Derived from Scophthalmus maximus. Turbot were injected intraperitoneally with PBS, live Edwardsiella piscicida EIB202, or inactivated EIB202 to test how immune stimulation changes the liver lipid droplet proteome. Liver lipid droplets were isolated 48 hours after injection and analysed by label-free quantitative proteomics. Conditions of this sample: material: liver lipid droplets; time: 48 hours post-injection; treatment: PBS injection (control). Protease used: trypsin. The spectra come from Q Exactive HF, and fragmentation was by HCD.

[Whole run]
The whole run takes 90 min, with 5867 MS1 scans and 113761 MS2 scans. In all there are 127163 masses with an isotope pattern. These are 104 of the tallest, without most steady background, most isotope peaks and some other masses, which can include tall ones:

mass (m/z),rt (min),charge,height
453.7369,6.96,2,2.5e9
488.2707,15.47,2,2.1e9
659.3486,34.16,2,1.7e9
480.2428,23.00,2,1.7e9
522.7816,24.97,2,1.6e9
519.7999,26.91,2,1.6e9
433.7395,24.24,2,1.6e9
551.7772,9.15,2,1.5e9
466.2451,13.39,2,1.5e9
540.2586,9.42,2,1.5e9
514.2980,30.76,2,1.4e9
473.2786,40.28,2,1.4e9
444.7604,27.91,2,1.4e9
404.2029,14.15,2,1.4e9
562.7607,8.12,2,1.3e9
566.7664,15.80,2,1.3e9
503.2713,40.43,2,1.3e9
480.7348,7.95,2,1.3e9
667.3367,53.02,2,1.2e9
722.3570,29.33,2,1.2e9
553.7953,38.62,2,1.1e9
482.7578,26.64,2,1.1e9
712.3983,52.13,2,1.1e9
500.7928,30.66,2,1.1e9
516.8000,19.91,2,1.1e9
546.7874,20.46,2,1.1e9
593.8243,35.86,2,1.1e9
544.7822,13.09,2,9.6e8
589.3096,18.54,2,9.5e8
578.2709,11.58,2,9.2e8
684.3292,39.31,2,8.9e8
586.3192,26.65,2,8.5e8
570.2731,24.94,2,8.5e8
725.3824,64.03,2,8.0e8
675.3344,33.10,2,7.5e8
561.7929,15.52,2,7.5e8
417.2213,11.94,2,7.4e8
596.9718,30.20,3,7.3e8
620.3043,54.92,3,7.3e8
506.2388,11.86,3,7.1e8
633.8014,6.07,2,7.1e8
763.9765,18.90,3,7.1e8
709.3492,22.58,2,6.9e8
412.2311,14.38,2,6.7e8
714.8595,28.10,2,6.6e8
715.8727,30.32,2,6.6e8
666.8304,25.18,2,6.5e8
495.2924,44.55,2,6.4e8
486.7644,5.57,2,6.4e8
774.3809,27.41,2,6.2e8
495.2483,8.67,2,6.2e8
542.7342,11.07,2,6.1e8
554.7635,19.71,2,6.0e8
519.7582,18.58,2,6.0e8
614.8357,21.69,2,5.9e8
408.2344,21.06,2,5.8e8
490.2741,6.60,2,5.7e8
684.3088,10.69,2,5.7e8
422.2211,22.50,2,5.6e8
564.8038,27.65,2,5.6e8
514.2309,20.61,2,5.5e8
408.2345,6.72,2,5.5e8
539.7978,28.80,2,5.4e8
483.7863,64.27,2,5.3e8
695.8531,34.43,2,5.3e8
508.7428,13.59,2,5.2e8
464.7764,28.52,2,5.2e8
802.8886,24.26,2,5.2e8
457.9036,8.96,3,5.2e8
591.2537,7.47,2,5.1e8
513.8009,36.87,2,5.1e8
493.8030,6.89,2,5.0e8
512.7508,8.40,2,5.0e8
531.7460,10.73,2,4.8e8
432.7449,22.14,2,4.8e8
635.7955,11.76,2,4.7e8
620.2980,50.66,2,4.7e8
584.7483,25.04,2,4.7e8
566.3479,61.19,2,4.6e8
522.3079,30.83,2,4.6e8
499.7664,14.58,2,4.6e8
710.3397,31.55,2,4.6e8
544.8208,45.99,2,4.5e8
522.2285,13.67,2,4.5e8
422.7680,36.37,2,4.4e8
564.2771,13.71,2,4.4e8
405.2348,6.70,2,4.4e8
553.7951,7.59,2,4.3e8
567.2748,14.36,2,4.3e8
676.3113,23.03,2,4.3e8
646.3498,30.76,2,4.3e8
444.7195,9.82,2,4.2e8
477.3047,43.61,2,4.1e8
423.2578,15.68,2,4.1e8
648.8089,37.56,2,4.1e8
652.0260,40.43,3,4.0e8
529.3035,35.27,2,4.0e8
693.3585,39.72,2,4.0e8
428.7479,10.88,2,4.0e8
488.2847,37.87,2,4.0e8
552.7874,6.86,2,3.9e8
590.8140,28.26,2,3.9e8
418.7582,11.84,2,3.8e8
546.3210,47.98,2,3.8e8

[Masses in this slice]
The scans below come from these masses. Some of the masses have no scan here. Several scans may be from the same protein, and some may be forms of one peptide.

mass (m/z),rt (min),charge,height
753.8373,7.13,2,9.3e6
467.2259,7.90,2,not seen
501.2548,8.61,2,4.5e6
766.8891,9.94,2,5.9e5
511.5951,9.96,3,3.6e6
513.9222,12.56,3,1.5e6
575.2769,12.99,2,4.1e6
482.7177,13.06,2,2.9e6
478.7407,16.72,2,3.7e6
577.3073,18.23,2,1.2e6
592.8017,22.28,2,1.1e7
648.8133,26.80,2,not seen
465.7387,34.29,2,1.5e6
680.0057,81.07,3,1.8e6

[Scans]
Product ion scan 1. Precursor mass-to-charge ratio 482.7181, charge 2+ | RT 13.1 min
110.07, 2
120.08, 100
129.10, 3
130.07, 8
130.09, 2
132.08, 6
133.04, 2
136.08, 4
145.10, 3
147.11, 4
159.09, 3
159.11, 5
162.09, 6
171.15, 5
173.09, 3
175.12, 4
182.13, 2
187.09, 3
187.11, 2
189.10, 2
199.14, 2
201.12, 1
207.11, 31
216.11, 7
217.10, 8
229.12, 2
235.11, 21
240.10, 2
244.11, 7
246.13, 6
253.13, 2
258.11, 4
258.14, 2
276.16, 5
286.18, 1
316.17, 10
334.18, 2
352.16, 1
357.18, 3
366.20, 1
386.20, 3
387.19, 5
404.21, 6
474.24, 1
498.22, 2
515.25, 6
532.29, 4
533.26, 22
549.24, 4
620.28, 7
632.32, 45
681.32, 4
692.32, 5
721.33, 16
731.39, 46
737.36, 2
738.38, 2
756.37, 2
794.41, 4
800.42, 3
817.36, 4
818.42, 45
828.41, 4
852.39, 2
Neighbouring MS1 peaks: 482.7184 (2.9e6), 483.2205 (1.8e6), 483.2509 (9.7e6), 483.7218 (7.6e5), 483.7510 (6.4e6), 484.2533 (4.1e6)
Proposed sequence: GWTSC(cam)TPR, 60%; something else, 40%
Protein: FAM65 N-terminal domain-containing protein (ripor3, A0A8D3C3V1), if the peptide is right
Identified fragments:
110.07, 2 <?>
120.08, 100 <?>
129.10, 3 <?>
130.07, 8 <?>
130.09, 2 <?>
132.08, 6 <?>
133.04, 2 <Imm-C(cam)>
136.08, 4 <?>
145.10, 3 <?>
147.11, 4 <?>
159.09, 3 <Imm-W>
159.11, 5 <?>
162.09, 6 <?>
171.15, 5 <?>
173.09, 3 <?>
175.12, 4 <y1>
182.13, 2 <?>
187.09, 3 <?>
187.11, 2 <?>
189.10, 2 <?>
199.14, 2 <?>
201.12, 1 <?>
207.11, 31 <?>
216.11, 7 <a2>
217.10, 8 <?>
229.12, 2 <?>
235.11, 21 <?>
240.10, 2 <?>
244.11, 7 <b2>
246.13, 6 <?>
253.13, 2 <?>
258.11, 4 <?>
258.14, 2 <?>
276.16, 5 <?>
286.18, 1 <?>
316.17, 10 <?>
334.18, 2 <?>
352.16, 1 <y6-H2O++>
357.18, 3 <?>
366.20, 1 <?>
386.20, 3 <?>
387.19, 5 <?>
404.21, 6 <?>
474.24, 1 <?>
498.22, 2 <?>
515.25, 6 <?>
532.29, 4 <?>
533.26, 22 <?>
549.24, 4 <?>
620.28, 7 <y5>
632.32, 45 <?>
681.32, 4 <?>
692.32, 5 <?>
721.33, 16 <y6>
731.39, 46 <?>
737.36, 2 <?>
738.38, 2 <?>
756.37, 2 <?>
794.41, 4 <?>
800.42, 3 <?>
817.36, 4 <?>
818.42, 45 <?>
828.41, 4 <?>
852.39, 2 <?>
Apparently also in the isolation window: FSVVEQEK (2+, m/z 483.25): 147.11 y1, 235.11 b2, 276.16 y2, 334.18 b3, 404.21 y3, 533.26 y4, 632.32 y5, 731.39 y6, 818.42 y7

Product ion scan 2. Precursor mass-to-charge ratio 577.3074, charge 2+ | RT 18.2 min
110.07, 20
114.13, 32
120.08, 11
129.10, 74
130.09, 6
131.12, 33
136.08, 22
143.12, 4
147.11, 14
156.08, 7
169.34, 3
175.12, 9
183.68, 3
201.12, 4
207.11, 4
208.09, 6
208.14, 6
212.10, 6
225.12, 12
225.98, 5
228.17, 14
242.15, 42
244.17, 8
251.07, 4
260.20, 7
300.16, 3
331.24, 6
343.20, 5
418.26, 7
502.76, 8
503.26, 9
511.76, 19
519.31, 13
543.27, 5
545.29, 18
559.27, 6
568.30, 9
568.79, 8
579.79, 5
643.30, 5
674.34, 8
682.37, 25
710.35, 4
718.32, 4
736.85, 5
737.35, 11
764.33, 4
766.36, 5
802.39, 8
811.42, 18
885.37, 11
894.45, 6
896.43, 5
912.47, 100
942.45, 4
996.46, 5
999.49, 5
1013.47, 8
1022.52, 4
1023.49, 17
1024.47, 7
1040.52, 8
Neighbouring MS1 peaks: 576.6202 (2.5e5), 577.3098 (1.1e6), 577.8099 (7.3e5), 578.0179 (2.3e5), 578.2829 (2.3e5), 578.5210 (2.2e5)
Proposed sequence: IQTEYTSALK, 99%
Protein: Uncharacterized protein (F2P81_010141, A0A6A4SUY8)
Identified fragments:
110.07, 20 <?>
114.13, 32 <?>
120.08, 11 <?>
129.10, 74 <y1-H2O>
130.09, 6 <y1-NH3>
131.12, 33 <?>
136.08, 22 <Imm-Y>
143.12, 4 <?>
147.11, 14 <y1>
156.08, 7 <?>
169.34, 3 <?>
175.12, 9 <?>
183.68, 3 <?>
201.12, 4 <?>
207.11, 4 <?>
208.09, 6 <?>
208.14, 6 <?>
212.10, 6 <?>
225.12, 12 <b2-NH3>
225.98, 5 <?>
228.17, 14 <?>
242.15, 42 <b2>
244.17, 8 <?>
251.07, 4 <?>
260.20, 7 <y2>
300.16, 3 <?>
331.24, 6 <y3>
343.20, 5 <b3>
418.26, 7 <y4>
502.76, 8 <?>
503.26, 9 <?>
511.76, 19 <y9-H2O++>
519.31, 13 <y5>
543.27, 5 <?>
545.29, 18 <?>
559.27, 6 <?>
568.30, 9 <parent-H2O++>
568.79, 8 <parent-NH3++>
579.79, 5 <?>
643.30, 5 <?>
674.34, 8 <?>
682.37, 25 <y6>
710.35, 4 <?>
718.32, 4 <?>
736.85, 5 <?>
737.35, 11 <?>
764.33, 4 <?>
766.36, 5 <?>
802.39, 8 <?>
811.42, 18 <y7>
885.37, 11 <?>
894.45, 6 <y8-H2O>
896.43, 5 <?>
912.47, 100 <y8>
942.45, 4 <?>
996.46, 5 <?>
999.49, 5 <?>
1013.47, 8 <?>
1022.52, 4 <y9-H2O>
1023.49, 17 <y9-NH3>
1024.47, 7 <?>
1040.52, 8 <y9>

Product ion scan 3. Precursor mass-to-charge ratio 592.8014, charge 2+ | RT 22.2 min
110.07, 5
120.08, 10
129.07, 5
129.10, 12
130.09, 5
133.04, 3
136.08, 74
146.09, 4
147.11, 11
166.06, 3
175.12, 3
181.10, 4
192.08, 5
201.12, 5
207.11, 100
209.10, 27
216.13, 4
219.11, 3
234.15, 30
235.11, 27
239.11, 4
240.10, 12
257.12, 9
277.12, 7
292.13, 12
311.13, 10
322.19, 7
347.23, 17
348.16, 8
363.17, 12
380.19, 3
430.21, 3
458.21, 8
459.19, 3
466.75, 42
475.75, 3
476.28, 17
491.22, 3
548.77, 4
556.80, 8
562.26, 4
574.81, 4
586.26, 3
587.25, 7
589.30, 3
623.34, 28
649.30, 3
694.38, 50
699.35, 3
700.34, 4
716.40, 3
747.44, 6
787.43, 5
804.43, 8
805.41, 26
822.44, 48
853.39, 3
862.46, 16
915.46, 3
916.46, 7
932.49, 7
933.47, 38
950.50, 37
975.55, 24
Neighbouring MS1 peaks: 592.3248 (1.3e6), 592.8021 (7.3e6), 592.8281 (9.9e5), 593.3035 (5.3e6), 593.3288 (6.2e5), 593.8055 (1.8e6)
Proposed sequence: AYQQAFEISK, 99%
Protein: Polyadenylate-binding protein isoform 4 (SMAX5B_015008, A0A2U9C2I9)
Identified fragments:
110.07, 5 <?>
120.08, 10 <Imm-F>
129.07, 5 <?>
129.10, 12 <y1-H2O>
130.09, 5 <y1-NH3>
133.04, 3 <?>
136.08, 74 <Imm-Y>
146.09, 4 <?>
147.11, 11 <y1>
166.06, 3 <?>
175.12, 3 <?>
181.10, 4 <?>
192.08, 5 <?>
201.12, 5 <internal IS>
207.11, 100 <a2>
209.10, 27 <?>
216.13, 4 <y2-H2O>
219.11, 3 <internal AF>
234.15, 30 <y2>
235.11, 27 <b2>
239.11, 4 <?>
240.10, 12 <?>
257.12, 9 <internal QQ>
277.12, 7 <internal FE>
292.13, 12 <internal YQ>
311.13, 10 <?>
322.19, 7 <?>
347.23, 17 <y3>
348.16, 8 <internal AFE>
363.17, 12 <b3>
380.19, 3 <?>
430.21, 3 <?>
458.21, 8 <?>
459.19, 3 <?>
466.75, 42 <y8-H2O++>
475.75, 3 <y8++>
476.28, 17 <?>
491.22, 3 <b4>
548.77, 4 <y9-NH3++>
556.80, 8 <?>
562.26, 4 <b5>
574.81, 4 <?>
586.26, 3 <?>
587.25, 7 <?>
589.30, 3 <?>
623.34, 28 <y5>
649.30, 3 <?>
694.38, 50 <y6>
699.35, 3 <?>
700.34, 4 <?>
716.40, 3 <?>
747.44, 6 <?>
787.43, 5 <?>
804.43, 8 <y7-H2O>
805.41, 26 <y7-NH3>
822.44, 48 <y7>
853.39, 3 <?>
862.46, 16 <?>
915.46, 3 <?>
916.46, 7 <?>
932.49, 7 <y8-H2O>
933.47, 38 <y8-NH3>
950.50, 37 <y8>
975.55, 24 <?>

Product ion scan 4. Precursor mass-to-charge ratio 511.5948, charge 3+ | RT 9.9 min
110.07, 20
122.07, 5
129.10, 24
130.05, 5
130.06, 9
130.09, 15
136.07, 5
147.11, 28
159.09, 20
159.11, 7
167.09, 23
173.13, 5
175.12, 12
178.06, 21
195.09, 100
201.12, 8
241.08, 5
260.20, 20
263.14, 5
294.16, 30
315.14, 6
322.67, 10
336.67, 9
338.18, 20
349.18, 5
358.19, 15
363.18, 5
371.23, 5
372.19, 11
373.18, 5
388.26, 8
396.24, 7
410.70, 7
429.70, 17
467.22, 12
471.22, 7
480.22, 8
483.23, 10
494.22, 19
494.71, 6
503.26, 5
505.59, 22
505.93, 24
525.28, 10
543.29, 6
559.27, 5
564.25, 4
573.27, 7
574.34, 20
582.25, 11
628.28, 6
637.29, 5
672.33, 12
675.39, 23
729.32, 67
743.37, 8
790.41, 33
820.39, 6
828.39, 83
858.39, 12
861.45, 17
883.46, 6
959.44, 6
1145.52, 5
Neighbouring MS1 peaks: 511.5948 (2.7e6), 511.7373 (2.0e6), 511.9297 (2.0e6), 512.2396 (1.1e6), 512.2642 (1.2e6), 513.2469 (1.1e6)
Proposed sequence: RKEEEADTWQLK, 99%
Protein: FERM domain-containing protein (F2P81_024305, A0A6A4RTX4)
Identified fragments:
110.07, 20 <?>
122.07, 5 <?>
129.10, 24 <y1-H2O>
130.05, 5 <?>
130.06, 9 <?>
130.09, 15 <y1-NH3>
136.07, 5 <?>
147.11, 28 <y1>
159.09, 20 <Imm-W>
159.11, 7 <?>
167.09, 23 <?>
173.13, 5 <?>
175.12, 12 <?>
178.06, 21 <?>
195.09, 100 <?>
201.12, 8 <?>
241.08, 5 <?>
260.20, 20 <y2>
263.14, 5 <b4-H2O++>
294.16, 30 <?>
315.14, 6 <internal WQ>
322.67, 10 <?>
336.67, 9 <b5++>
338.18, 20 <?>
349.18, 5 <?>
358.19, 15 <?>
363.18, 5 <b6-H2O++>
371.23, 5 <y3-NH3>
372.19, 11 <b6++>
373.18, 5 <?>
388.26, 8 <y3>
396.24, 7 <b3-H2O>
410.70, 7 <?>
429.70, 17 <b7++>
467.22, 12 <?>
471.22, 7 <b8-H2O++>
480.22, 8 <b8++>
483.23, 10 <?>
494.22, 19 <?>
494.71, 6 <?>
503.26, 5 <?>
505.59, 22 <parent-H2O+++>
505.93, 24 <parent-NH3+++>
525.28, 10 <b4-H2O>
543.29, 6 <b4>
559.27, 5 <?>
564.25, 4 <b9-H2O++>
573.27, 7 <b9++>
574.34, 20 <y4>
582.25, 11 <?>
628.28, 6 <b10-H2O++>
637.29, 5 <b10++>
672.33, 12 <b5>
675.39, 23 <y5>
729.32, 67 <?>
743.37, 8 <b6>
790.41, 33 <y6>
820.39, 6 <?>
828.39, 83 <?>
858.39, 12 <b7>
861.45, 17 <y7>
883.46, 6 <?>
959.44, 6 <b8>
1145.52, 5 <b9>
Apparently also in the isolation window: GHVFDEYR (2+, m/z 511.74): 175.12 y1, 195.09 b2, 294.16 b3, 338.18 y2, 467.22 y3, 582.25 y4, 729.32 y5, 828.39 y6

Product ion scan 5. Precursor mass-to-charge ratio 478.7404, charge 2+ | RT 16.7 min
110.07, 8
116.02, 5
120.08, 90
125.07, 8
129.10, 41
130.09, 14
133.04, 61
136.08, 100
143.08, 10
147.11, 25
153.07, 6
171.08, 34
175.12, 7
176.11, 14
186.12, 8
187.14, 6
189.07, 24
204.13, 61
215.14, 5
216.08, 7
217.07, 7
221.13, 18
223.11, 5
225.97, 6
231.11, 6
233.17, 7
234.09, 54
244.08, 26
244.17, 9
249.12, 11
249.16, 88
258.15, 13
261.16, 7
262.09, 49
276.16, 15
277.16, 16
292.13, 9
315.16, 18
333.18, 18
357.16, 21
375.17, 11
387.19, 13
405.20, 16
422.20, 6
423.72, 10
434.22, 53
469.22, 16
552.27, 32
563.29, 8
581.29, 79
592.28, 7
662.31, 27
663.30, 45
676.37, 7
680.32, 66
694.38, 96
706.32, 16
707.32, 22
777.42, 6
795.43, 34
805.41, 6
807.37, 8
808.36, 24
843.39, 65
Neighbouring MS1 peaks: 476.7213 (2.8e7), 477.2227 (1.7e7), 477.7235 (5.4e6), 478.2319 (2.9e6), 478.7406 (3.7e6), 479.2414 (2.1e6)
Proposed sequence: LYQFEEK, 99%
Protein: FERM domain-containing protein (F2P81_024305, A0A6A4RTX4)
Identified fragments:
110.07, 8 <?>
116.02, 5 <?>
120.08, 90 <Imm-F>
125.07, 8 <?>
129.10, 41 <y1-H2O>
130.09, 14 <y1-NH3>
133.04, 61 <?>
136.08, 100 <Imm-Y>
143.08, 10 <?>
147.11, 25 <y1>
153.07, 6 <?>
171.08, 34 <?>
175.12, 7 <?>
176.11, 14 <?>
186.12, 8 <?>
187.14, 6 <?>
189.07, 24 <?>
204.13, 61 <?>
215.14, 5 <?>
216.08, 7 <?>
217.07, 7 <?>
221.13, 18 <?>
223.11, 5 <?>
225.97, 6 <?>
231.11, 6 <?>
233.17, 7 <?>
234.09, 54 <?>
244.08, 26 <?>
244.17, 9 <?>
249.12, 11 <?>
249.16, 88 <a2>
258.15, 13 <y2-H2O>
261.16, 7 <?>
262.09, 49 <?>
276.16, 15 <y2>
277.16, 16 <b2>
292.13, 9 <?>
315.16, 18 <?>
333.18, 18 <?>
357.16, 21 <?>
375.17, 11 <?>
387.19, 13 <y3-H2O>
405.20, 16 <y3>
422.20, 6 <y6++>
423.72, 10 <?>
434.22, 53 <?>
469.22, 16 <?>
552.27, 32 <y4>
563.29, 8 <?>
581.29, 79 <?>
592.28, 7 <?>
662.31, 27 <y5-H2O>
663.30, 45 <?>
676.37, 7 <?>
680.32, 66 <y5>
694.38, 96 <?>
706.32, 16 <?>
707.32, 22 <?>
777.42, 6 <?>
795.43, 34 <?>
805.41, 6 <?>
807.37, 8 <?>
808.36, 24 <?>
843.39, 65 <y6>

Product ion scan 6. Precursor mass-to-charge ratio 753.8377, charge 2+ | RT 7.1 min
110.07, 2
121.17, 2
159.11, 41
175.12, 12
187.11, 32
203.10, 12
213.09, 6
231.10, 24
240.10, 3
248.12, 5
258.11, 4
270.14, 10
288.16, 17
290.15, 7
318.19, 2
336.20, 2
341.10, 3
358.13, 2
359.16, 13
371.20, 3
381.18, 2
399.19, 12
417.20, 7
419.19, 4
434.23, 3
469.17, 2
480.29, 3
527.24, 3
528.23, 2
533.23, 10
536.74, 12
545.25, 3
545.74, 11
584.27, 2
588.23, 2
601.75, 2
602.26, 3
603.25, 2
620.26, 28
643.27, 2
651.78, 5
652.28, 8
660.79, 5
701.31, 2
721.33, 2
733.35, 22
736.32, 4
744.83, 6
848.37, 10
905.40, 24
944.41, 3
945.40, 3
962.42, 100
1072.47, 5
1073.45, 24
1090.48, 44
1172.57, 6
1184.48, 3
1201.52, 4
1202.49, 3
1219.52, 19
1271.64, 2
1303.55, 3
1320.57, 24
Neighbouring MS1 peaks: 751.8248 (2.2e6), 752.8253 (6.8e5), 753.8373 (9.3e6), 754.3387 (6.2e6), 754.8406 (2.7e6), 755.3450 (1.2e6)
Proposed sequence: SVTEQGGDLSNEDR, 99%
Protein: Polyadenylate-binding protein isoform 4 (SMAX5B_015008, A0A2U9C2I9)
Identified fragments:
110.07, 2 <?>
121.17, 2 <?>
159.11, 41 <a2>
175.12, 12 <y1>
187.11, 32 <b2>
203.10, 12 <internal TE-CO>
213.09, 6 <internal TE-H2O>
231.10, 24 <internal TE>
240.10, 3 <internal EQ-H2O>
248.12, 5 <?>
258.11, 4 <internal EQ>
270.14, 10 <b3-H2O>
288.16, 17 <b3>
290.15, 7 <y2>
318.19, 2 <?>
336.20, 2 <?>
341.10, 3 <?>
358.13, 2 <internal QGGD>
359.16, 13 <internal TEQ>
371.20, 3 <?>
381.18, 2 <?>
399.19, 12 <b4-H2O>
417.20, 7 <b4>
419.19, 4 <y3>
434.23, 3 <?>
469.17, 2 <?>
480.29, 3 <?>
527.24, 3 <b5-H2O>
528.23, 2 <b5-NH3>
533.23, 10 <y4>
536.74, 12 <y10-H2O++>
545.25, 3 <b5>
545.74, 11 <y10++>
584.27, 2 <b6-H2O>
588.23, 2 <?>
601.75, 2 <y11-NH3++>
602.26, 3 <?>
603.25, 2 <?>
620.26, 28 <y5>
643.27, 2 <?>
651.78, 5 <y12-H2O++>
652.28, 8 <y12-NH3++>
660.79, 5 <y12++>
701.31, 2 <y13-H2O++>
721.33, 2 <?>
733.35, 22 <y6>
736.32, 4 <?>
744.83, 6 <parent-H2O++>
848.37, 10 <y7>
905.40, 24 <y8>
944.41, 3 <y9-H2O>
945.40, 3 <?>
962.42, 100 <y9>
1072.47, 5 <y10-H2O>
1073.45, 24 <y10-NH3>
1090.48, 44 <y10>
1172.57, 6 <?>
1184.48, 3 <?>
1201.52, 4 <y11-H2O>
1202.49, 3 <y11-NH3>
1219.52, 19 <y11>
1271.64, 2 <?>
1303.55, 3 <y12-NH3>
1320.57, 24 <y12>

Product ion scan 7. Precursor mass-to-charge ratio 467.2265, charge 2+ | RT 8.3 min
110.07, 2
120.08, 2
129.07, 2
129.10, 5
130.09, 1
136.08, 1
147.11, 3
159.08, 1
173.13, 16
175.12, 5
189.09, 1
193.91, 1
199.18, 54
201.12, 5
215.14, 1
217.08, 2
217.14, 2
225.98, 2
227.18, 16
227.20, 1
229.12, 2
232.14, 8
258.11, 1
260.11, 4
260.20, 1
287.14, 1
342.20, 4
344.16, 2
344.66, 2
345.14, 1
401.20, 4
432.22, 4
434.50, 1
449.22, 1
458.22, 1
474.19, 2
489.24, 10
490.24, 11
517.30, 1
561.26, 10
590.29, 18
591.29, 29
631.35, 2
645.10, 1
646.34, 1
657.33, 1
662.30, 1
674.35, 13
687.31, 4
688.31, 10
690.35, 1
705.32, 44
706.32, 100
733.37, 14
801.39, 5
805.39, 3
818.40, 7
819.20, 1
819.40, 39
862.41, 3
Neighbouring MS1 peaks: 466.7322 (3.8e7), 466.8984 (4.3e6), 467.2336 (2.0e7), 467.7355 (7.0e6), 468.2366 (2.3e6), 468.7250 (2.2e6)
Proposed sequence: AGMLEQER, 90%
Protein: FERM domain-containing protein (F2P81_024305, A0A6A4RTX4)
Identified fragments:
110.07, 2 <?>
120.08, 2 <?>
129.07, 2 <b2>
129.10, 5 <?>
130.09, 1 <?>
136.08, 1 <?>
147.11, 3 <?>
159.08, 1 <?>
173.13, 16 <?>
175.12, 5 <y1>
189.09, 1 <?>
193.91, 1 <?>
199.18, 54 <?>
201.12, 5 <?>
215.14, 1 <?>
217.08, 2 <?>
217.14, 2 <?>
225.98, 2 <?>
227.18, 16 <?>
227.20, 1 <?>
229.12, 2 <?>
232.14, 8 <?>
258.11, 1 <?>
260.11, 4 <b3>
260.20, 1 <?>
287.14, 1 <?>
342.20, 4 <?>
344.16, 2 <?>
344.66, 2 <?>
345.14, 1 <?>
401.20, 4 <?>
432.22, 4 <y3>
434.50, 1 <?>
449.22, 1 <?>
458.22, 1 <parent-H2O++>
474.19, 2 <?>
489.24, 10 <?>
490.24, 11 <?>
517.30, 1 <?>
561.26, 10 <y4>
590.29, 18 <?>
591.29, 29 <?>
631.35, 2 <?>
645.10, 1 <?>
646.34, 1 <?>
657.33, 1 <y5-NH3>
662.30, 1 <?>
674.35, 13 <y5>
687.31, 4 <?>
688.31, 10 <?>
690.35, 1 <?>
705.32, 44 <?>
706.32, 100 <?>
733.37, 14 <?>
801.39, 5 <?>
805.39, 3 <y6>
818.40, 7 <?>
819.20, 1 <?>
819.40, 39 <?>
862.41, 3 <y7>

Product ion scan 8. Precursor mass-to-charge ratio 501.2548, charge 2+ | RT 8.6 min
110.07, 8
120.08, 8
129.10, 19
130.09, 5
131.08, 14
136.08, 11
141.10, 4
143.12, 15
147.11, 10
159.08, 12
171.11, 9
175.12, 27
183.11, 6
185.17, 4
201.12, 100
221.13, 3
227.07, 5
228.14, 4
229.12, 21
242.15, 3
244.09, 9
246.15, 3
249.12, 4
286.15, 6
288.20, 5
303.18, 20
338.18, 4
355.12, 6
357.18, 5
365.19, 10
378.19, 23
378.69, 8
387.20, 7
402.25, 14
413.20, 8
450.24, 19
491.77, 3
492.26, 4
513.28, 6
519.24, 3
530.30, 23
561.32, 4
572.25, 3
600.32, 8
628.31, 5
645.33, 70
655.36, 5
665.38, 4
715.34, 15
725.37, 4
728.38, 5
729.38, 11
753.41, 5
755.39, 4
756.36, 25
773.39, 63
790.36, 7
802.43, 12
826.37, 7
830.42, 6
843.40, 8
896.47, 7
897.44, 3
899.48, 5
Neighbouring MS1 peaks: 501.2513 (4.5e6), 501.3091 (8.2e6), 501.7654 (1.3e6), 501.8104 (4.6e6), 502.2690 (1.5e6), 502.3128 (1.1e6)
Proposed sequence: DLQDQVQR, 99%
Protein: FERM domain-containing protein (F2P81_024305, A0A6A4RTX4)
Identified fragments:
110.07, 8 <?>
120.08, 8 <?>
129.10, 19 <?>
130.09, 5 <?>
131.08, 14 <?>
136.08, 11 <?>
141.10, 4 <?>
143.12, 15 <?>
147.11, 10 <?>
159.08, 12 <?>
171.11, 9 <?>
175.12, 27 <y1>
183.11, 6 <?>
185.17, 4 <?>
201.12, 100 <a2>
221.13, 3 <?>
227.07, 5 <?>
228.14, 4 <internal QV>
229.12, 21 <b2>
242.15, 3 <internal LQ>
244.09, 9 <internal QD>
246.15, 3 <?>
249.12, 4 <?>
286.15, 6 <y2-NH3>
288.20, 5 <?>
303.18, 20 <y2>
338.18, 4 <?>
355.12, 6 <?>
357.18, 5 <b3>
365.19, 10 <?>
378.19, 23 <y6-H2O++>
378.69, 8 <y6-NH3++>
387.20, 7 <y6++>
402.25, 14 <y3>
413.20, 8 <?>
450.24, 19 <?>
491.77, 3 <?>
492.26, 4 <?>
513.28, 6 <y4-NH3>
519.24, 3 <?>
530.30, 23 <y4>
561.32, 4 <?>
572.25, 3 <?>
600.32, 8 <?>
628.31, 5 <y5-NH3>
645.33, 70 <y5>
655.36, 5 <?>
665.38, 4 <?>
715.34, 15 <?>
725.37, 4 <?>
728.38, 5 <?>
729.38, 11 <?>
753.41, 5 <?>
755.39, 4 <y6-H2O>
756.36, 25 <y6-NH3>
773.39, 63 <y6>
790.36, 7 <?>
802.43, 12 <?>
826.37, 7 <?>
830.42, 6 <?>
843.40, 8 <?>
896.47, 7 <?>
897.44, 3 <?>
899.48, 5 <?>

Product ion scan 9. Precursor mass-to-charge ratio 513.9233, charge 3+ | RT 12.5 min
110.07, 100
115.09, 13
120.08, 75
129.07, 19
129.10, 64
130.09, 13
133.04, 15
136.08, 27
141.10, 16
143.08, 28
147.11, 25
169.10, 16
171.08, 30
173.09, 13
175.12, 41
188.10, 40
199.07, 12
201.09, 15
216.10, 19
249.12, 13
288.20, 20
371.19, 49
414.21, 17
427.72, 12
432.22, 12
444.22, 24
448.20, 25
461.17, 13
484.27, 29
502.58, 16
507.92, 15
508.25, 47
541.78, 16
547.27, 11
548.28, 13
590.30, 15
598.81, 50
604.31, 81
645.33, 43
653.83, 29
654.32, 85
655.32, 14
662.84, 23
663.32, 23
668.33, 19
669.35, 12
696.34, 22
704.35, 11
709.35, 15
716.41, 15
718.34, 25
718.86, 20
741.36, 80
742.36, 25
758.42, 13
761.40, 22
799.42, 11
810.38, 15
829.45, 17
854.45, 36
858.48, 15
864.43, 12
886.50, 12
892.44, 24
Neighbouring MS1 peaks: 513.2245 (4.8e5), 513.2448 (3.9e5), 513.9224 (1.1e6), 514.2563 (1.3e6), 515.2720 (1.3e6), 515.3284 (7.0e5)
Proposed sequence: NTQNDLLHSENVR, 99%
Protein: FERM domain-containing protein (F2P81_024305, A0A6A4RTX4)
Identified fragments:
110.07, 100 <Imm-H>
115.09, 13 <?>
120.08, 75 <?>
129.07, 19 <?>
129.10, 64 <?>
130.09, 13 <?>
133.04, 15 <?>
136.08, 27 <?>
141.10, 16 <?>
143.08, 28 <?>
147.11, 25 <?>
169.10, 16 <?>
171.08, 30 <?>
173.09, 13 <?>
175.12, 41 <y1>
188.10, 40 <a2>
199.07, 12 <b2-NH3>
201.09, 15 <?>
216.10, 19 <b2>
249.12, 13 <?>
288.20, 20 <?>
371.19, 49 <y6++>
414.21, 17 <?>
427.72, 12 <y7++>
432.22, 12 <?>
444.22, 24 <?>
448.20, 25 <?>
461.17, 13 <?>
484.27, 29 <y8++>
502.58, 16 <?>
507.92, 15 <parent-H2O+++>
508.25, 47 <parent-NH3+++>
541.78, 16 <y9++>
547.27, 11 <?>
548.28, 13 <?>
590.30, 15 <y10-NH3++>
598.81, 50 <y10++>
604.31, 81 <y5>
645.33, 43 <?>
653.83, 29 <y11-H2O++>
654.32, 85 <y11-NH3++>
655.32, 14 <?>
662.84, 23 <y11++>
663.32, 23 <?>
668.33, 19 <?>
669.35, 12 <?>
696.34, 22 <?>
704.35, 11 <y12-H2O++>
709.35, 15 <?>
716.41, 15 <?>
718.34, 25 <?>
718.86, 20 <?>
741.36, 80 <y6>
742.36, 25 <?>
758.42, 13 <?>
761.40, 22 <?>
799.42, 11 <?>
810.38, 15 <?>
829.45, 17 <?>
854.45, 36 <y7>
858.48, 15 <?>
864.43, 12 <?>
886.50, 12 <?>
892.44, 24 <?>

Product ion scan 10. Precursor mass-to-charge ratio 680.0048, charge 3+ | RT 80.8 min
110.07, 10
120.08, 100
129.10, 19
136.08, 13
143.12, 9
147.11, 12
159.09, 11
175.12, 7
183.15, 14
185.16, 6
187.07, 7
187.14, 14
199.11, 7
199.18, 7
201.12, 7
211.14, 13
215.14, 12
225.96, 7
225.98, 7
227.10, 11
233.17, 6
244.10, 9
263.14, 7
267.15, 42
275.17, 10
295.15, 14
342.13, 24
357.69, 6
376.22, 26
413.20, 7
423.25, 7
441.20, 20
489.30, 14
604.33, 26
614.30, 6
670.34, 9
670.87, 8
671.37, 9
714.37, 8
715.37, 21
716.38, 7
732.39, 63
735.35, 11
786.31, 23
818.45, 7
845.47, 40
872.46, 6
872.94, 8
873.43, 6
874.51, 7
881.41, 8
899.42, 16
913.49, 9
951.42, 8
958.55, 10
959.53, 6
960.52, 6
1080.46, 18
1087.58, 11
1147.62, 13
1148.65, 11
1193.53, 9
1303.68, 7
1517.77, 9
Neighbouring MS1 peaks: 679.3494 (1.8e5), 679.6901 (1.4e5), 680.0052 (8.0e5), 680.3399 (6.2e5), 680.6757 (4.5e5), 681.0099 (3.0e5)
Proposed sequence: FFPEDVSEELIQDITQK, 99%
Protein: FERM domain-containing protein (F2P81_024305, A0A6A4RTX4)
Identified fragments:
110.07, 10 <?>
120.08, 100 <Imm-F>
129.10, 19 <y1-H2O>
136.08, 13 <?>
143.12, 9 <?>
147.11, 12 <y1>
159.09, 11 <?>
175.12, 7 <?>
183.15, 14 <?>
185.16, 6 <?>
187.07, 7 <?>
187.14, 14 <internal IT-CO>
199.11, 7 <internal PE-CO>
199.18, 7 <?>
201.12, 7 <?>
211.14, 13 <?>
215.14, 12 <internal IT>
225.96, 7 <?>
225.98, 7 <?>
227.10, 11 <internal PE>
233.17, 6 <?>
244.10, 9 <?>
263.14, 7 <?>
267.15, 42 <a2>
275.17, 10 <y2>
295.15, 14 <b2>
342.13, 24 <internal PED>
357.69, 6 <y6-H2O++>
376.22, 26 <y3>
413.20, 7 <?>
423.25, 7 <y7++>
441.20, 20 <internal PEDV>
489.30, 14 <y4>
604.33, 26 <y5>
614.30, 6 <?>
670.34, 9 <?>
670.87, 8 <?>
671.37, 9 <?>
714.37, 8 <y6-H2O>
715.37, 21 <y6-NH3>
716.38, 7 <?>
732.39, 63 <y6>
735.35, 11 <b6>
786.31, 23 <?>
818.45, 7 <?>
845.47, 40 <y7>
872.46, 6 <?>
872.94, 8 <?>
873.43, 6 <?>
874.51, 7 <?>
881.41, 8 <?>
899.42, 16 <?>
913.49, 9 <?>
951.42, 8 <b8>
958.55, 10 <y8>
959.53, 6 <?>
960.52, 6 <?>
1080.46, 18 <b9>
1087.58, 11 <y9>
1147.62, 13 <?>
1148.65, 11 <?>
1193.53, 9 <b10>
1303.68, 7 <y11>
1517.77, 9 <y13>

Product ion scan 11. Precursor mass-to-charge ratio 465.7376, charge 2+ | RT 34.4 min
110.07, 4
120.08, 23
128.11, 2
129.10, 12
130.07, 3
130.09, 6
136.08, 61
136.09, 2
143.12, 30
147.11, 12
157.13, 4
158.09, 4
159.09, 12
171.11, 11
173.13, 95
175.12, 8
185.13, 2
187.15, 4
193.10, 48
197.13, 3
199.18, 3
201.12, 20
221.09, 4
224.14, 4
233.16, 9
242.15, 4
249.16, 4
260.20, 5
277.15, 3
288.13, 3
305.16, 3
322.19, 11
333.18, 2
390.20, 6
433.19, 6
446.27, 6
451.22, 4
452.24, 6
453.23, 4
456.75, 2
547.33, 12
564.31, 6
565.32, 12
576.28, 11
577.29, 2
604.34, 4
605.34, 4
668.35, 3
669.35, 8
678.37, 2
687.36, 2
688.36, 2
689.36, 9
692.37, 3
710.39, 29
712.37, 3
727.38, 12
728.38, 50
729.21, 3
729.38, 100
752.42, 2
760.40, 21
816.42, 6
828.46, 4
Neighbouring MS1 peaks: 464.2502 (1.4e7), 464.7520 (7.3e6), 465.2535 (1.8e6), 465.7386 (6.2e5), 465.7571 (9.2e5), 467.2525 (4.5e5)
Proposed sequence: GYYTWLK, 99%
Protein: FERM domain-containing protein (F2P81_024305, A0A6A4RTX4)
Identified fragments:
110.07, 4 <?>
120.08, 23 <?>
128.11, 2 <?>
129.10, 12 <y1-H2O>
130.07, 3 <?>
130.09, 6 <y1-NH3>
136.08, 61 <Imm-Y>
136.09, 2 <?>
143.12, 30 <?>
147.11, 12 <y1>
157.13, 4 <?>
158.09, 4 <?>
159.09, 12 <Imm-W>
171.11, 11 <?>
173.13, 95 <?>
175.12, 8 <?>
185.13, 2 <?>
187.15, 4 <?>
193.10, 48 <a2>
197.13, 3 <?>
199.18, 3 <?>
201.12, 20 <?>
221.09, 4 <b2>
224.14, 4 <?>
233.16, 9 <?>
242.15, 4 <?>
249.16, 4 <?>
260.20, 5 <y2>
277.15, 3 <?>
288.13, 3 <?>
305.16, 3 <?>
322.19, 11 <?>
333.18, 2 <?>
390.20, 6 <?>
433.19, 6 <?>
446.27, 6 <y3>
451.22, 4 <?>
452.24, 6 <?>
453.23, 4 <?>
456.75, 2 <?>
547.33, 12 <y4>
564.31, 6 <?>
565.32, 12 <?>
576.28, 11 <?>
577.29, 2 <?>
604.34, 4 <?>
605.34, 4 <?>
668.35, 3 <?>
669.35, 8 <?>
678.37, 2 <?>
687.36, 2 <?>
688.36, 2 <?>
689.36, 9 <?>
692.37, 3 <y5-H2O>
710.39, 29 <y5>
712.37, 3 <?>
727.38, 12 <?>
728.38, 50 <?>
729.21, 3 <?>
729.38, 100 <?>
752.42, 2 <?>
760.40, 21 <?>
816.42, 6 <?>
828.46, 4 <?>

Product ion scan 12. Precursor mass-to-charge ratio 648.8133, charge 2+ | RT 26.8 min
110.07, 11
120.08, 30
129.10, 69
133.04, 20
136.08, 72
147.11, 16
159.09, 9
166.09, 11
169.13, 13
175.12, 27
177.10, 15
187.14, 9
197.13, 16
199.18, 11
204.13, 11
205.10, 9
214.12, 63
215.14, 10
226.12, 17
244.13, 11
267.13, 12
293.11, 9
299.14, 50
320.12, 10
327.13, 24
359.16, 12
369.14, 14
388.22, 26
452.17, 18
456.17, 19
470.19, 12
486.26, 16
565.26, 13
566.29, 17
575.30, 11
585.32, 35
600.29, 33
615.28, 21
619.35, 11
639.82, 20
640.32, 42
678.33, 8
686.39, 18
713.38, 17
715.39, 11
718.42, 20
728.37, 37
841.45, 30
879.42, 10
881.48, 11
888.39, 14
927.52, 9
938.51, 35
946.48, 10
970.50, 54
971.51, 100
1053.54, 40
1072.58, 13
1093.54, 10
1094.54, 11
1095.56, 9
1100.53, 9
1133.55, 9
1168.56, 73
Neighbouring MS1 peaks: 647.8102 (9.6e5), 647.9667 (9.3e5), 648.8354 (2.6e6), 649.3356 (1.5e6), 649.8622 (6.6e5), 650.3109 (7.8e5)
Proposed sequence: YYEILNNPDR, 99%
Protein: Polyadenylate-binding protein isoform 4 (SMAX5B_015008, A0A2U9C2I9)
Identified fragments:
110.07, 11 <?>
120.08, 30 <?>
129.10, 69 <?>
133.04, 20 <?>
136.08, 72 <Imm-Y>
147.11, 16 <?>
159.09, 9 <?>
166.09, 11 <?>
169.13, 13 <?>
175.12, 27 <y1>
177.10, 15 <?>
187.14, 9 <?>
197.13, 16 <?>
199.18, 11 <?>
204.13, 11 <?>
205.10, 9 <?>
214.12, 63 <?>
215.14, 10 <?>
226.12, 17 <?>
244.13, 11 <?>
267.13, 12 <?>
293.11, 9 <?>
299.14, 50 <a2>
320.12, 10 <?>
327.13, 24 <b2>
359.16, 12 <?>
369.14, 14 <?>
388.22, 26 <?>
452.17, 18 <?>
456.17, 19 <b3>
470.19, 12 <?>
486.26, 16 <?>
565.26, 13 <?>
566.29, 17 <?>
575.30, 11 <?>
585.32, 35 <?>
600.29, 33 <?>
615.28, 21 <y5>
619.35, 11 <?>
639.82, 20 <?>
640.32, 42 <?>
678.33, 8 <?>
686.39, 18 <?>
713.38, 17 <?>
715.39, 11 <?>
718.42, 20 <?>
728.37, 37 <y6>
841.45, 30 <y7>
879.42, 10 <?>
881.48, 11 <?>
888.39, 14 <?>
927.52, 9 <?>
938.51, 35 <?>
946.48, 10 <?>
970.50, 54 <y8>
971.51, 100 <?>
1053.54, 40 <?>
1072.58, 13 <?>
1093.54, 10 <?>
1094.54, 11 <?>
1095.56, 9 <?>
1100.53, 9 <?>
1133.55, 9 <y9>
1168.56, 73 <?>

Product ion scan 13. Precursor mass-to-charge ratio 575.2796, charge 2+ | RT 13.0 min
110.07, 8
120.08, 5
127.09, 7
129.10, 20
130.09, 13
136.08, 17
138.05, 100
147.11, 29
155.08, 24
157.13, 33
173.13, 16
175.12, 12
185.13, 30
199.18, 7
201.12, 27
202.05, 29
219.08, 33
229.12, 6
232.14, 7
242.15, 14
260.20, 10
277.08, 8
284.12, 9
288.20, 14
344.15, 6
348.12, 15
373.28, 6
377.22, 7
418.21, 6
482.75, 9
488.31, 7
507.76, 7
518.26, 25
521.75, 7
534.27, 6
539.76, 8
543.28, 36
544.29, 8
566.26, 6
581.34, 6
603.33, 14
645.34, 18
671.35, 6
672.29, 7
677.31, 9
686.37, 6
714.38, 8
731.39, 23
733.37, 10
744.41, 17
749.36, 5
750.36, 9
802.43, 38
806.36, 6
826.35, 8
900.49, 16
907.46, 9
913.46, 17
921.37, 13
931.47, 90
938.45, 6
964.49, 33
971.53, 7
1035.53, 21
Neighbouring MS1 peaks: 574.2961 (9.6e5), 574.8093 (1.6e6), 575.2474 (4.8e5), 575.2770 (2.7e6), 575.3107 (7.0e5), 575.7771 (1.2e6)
Proposed sequence: AM(ox)EAQDDLIK, 99%
Protein: FERM domain-containing protein (F2P81_024305, A0A6A4RTX4)
Identified fragments:
110.07, 8 <?>
120.08, 5 <?>
127.09, 7 <?>
129.10, 20 <y1-H2O>
130.09, 13 <y1-NH3>
136.08, 17 <?>
138.05, 100 <?>
147.11, 29 <y1>
155.08, 24 <b2-CH4SO>
157.13, 33 <?>
173.13, 16 <?>
175.12, 12 <?>
185.13, 30 <?>
199.18, 7 <?>
201.12, 27 <?>
202.05, 29 <?>
219.08, 33 <b2>
229.12, 6 <?>
232.14, 7 <?>
242.15, 14 <?>
260.20, 10 <y2>
277.08, 8 <?>
284.12, 9 <b3-CH4SO>
288.20, 14 <?>
344.15, 6 <internal DDL>
348.12, 15 <b3>
373.28, 6 <y3>
377.22, 7 <?>
418.21, 6 <?>
482.75, 9 <?>
488.31, 7 <y4>
507.76, 7 <y9-CH4SO++>
518.26, 25 <?>
521.75, 7 <?>
534.27, 6 <?>
539.76, 8 <y9++>
543.28, 36 <parent-CH4SO++>
544.29, 8 <?>
566.26, 6 <?>
581.34, 6 <?>
603.33, 14 <y5>
645.34, 18 <?>
671.35, 6 <?>
672.29, 7 <?>
677.31, 9 <?>
686.37, 6 <?>
714.38, 8 <?>
731.39, 23 <y6>
733.37, 10 <?>
744.41, 17 <?>
749.36, 5 <?>
750.36, 9 <?>
802.43, 38 <y7>
806.36, 6 <?>
826.35, 8 <b8-CH4SO>
900.49, 16 <?>
907.46, 9 <?>
913.46, 17 <y8-H2O>
921.37, 13 <?>
931.47, 90 <y8>
938.45, 6 <?>
964.49, 33 <?>
971.53, 7 <?>
1035.53, 21 <?>

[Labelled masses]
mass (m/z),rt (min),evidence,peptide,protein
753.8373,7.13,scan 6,SVTEQGGDLSNEDR,Polyadenylate-binding protein isoform 4 (A0A2U9C2I9)
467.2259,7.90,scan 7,AGMLEQER,FERM domain-containing protein (A0A6A4RTX4)
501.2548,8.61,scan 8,DLQDQVQR,FERM domain-containing protein (A0A6A4RTX4)
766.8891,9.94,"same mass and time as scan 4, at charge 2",RKEEEADTWQLK,FERM domain-containing protein (A0A6A4RTX4)
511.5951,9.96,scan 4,RKEEEADTWQLK,FERM domain-containing protein (A0A6A4RTX4)
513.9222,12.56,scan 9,NTQNDLLHSENVR,FERM domain-containing protein (A0A6A4RTX4)
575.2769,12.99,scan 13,AM(ox)EAQDDLIK,FERM domain-containing protein (A0A6A4RTX4)
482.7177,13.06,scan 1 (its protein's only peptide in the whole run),GWTSC(cam)TPR (uncertain),"ripor3, if the peptide is right (rests on one peptide)"
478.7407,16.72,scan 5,LYQFEEK,FERM domain-containing protein (A0A6A4RTX4)
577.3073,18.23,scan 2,IQTEYTSALK,Uncharacterized protein (A0A6A4SUY8)
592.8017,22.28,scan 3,AYQQAFEISK,Polyadenylate-binding protein isoform 4 (A0A2U9C2I9)
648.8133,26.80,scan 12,YYEILNNPDR,Polyadenylate-binding protein isoform 4 (A0A2U9C2I9)
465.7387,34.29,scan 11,GYYTWLK,FERM domain-containing protein (A0A6A4RTX4)
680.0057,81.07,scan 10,FFPEDVSEELIQDITQK,FERM domain-containing protein (A0A6A4RTX4)

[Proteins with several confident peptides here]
- Scans 3, 6 and 12: 3 peptides of Polyadenylate-binding protein isoform 4 (SMAX5B_015008, A0A2U9C2I9). These scans cover residues 28-41, 148-157 and 178-187 of its 933 residues.
- Scans 4, 5, 7, 8, 9, 10, 11 and 13: 8 peptides of FERM domain-containing protein (F2P81_024305, A0A6A4RTX4). These scans cover residues 140-146, 170-186, 437-443, 450-465, 523-544 and 629-641 of its 668 residues.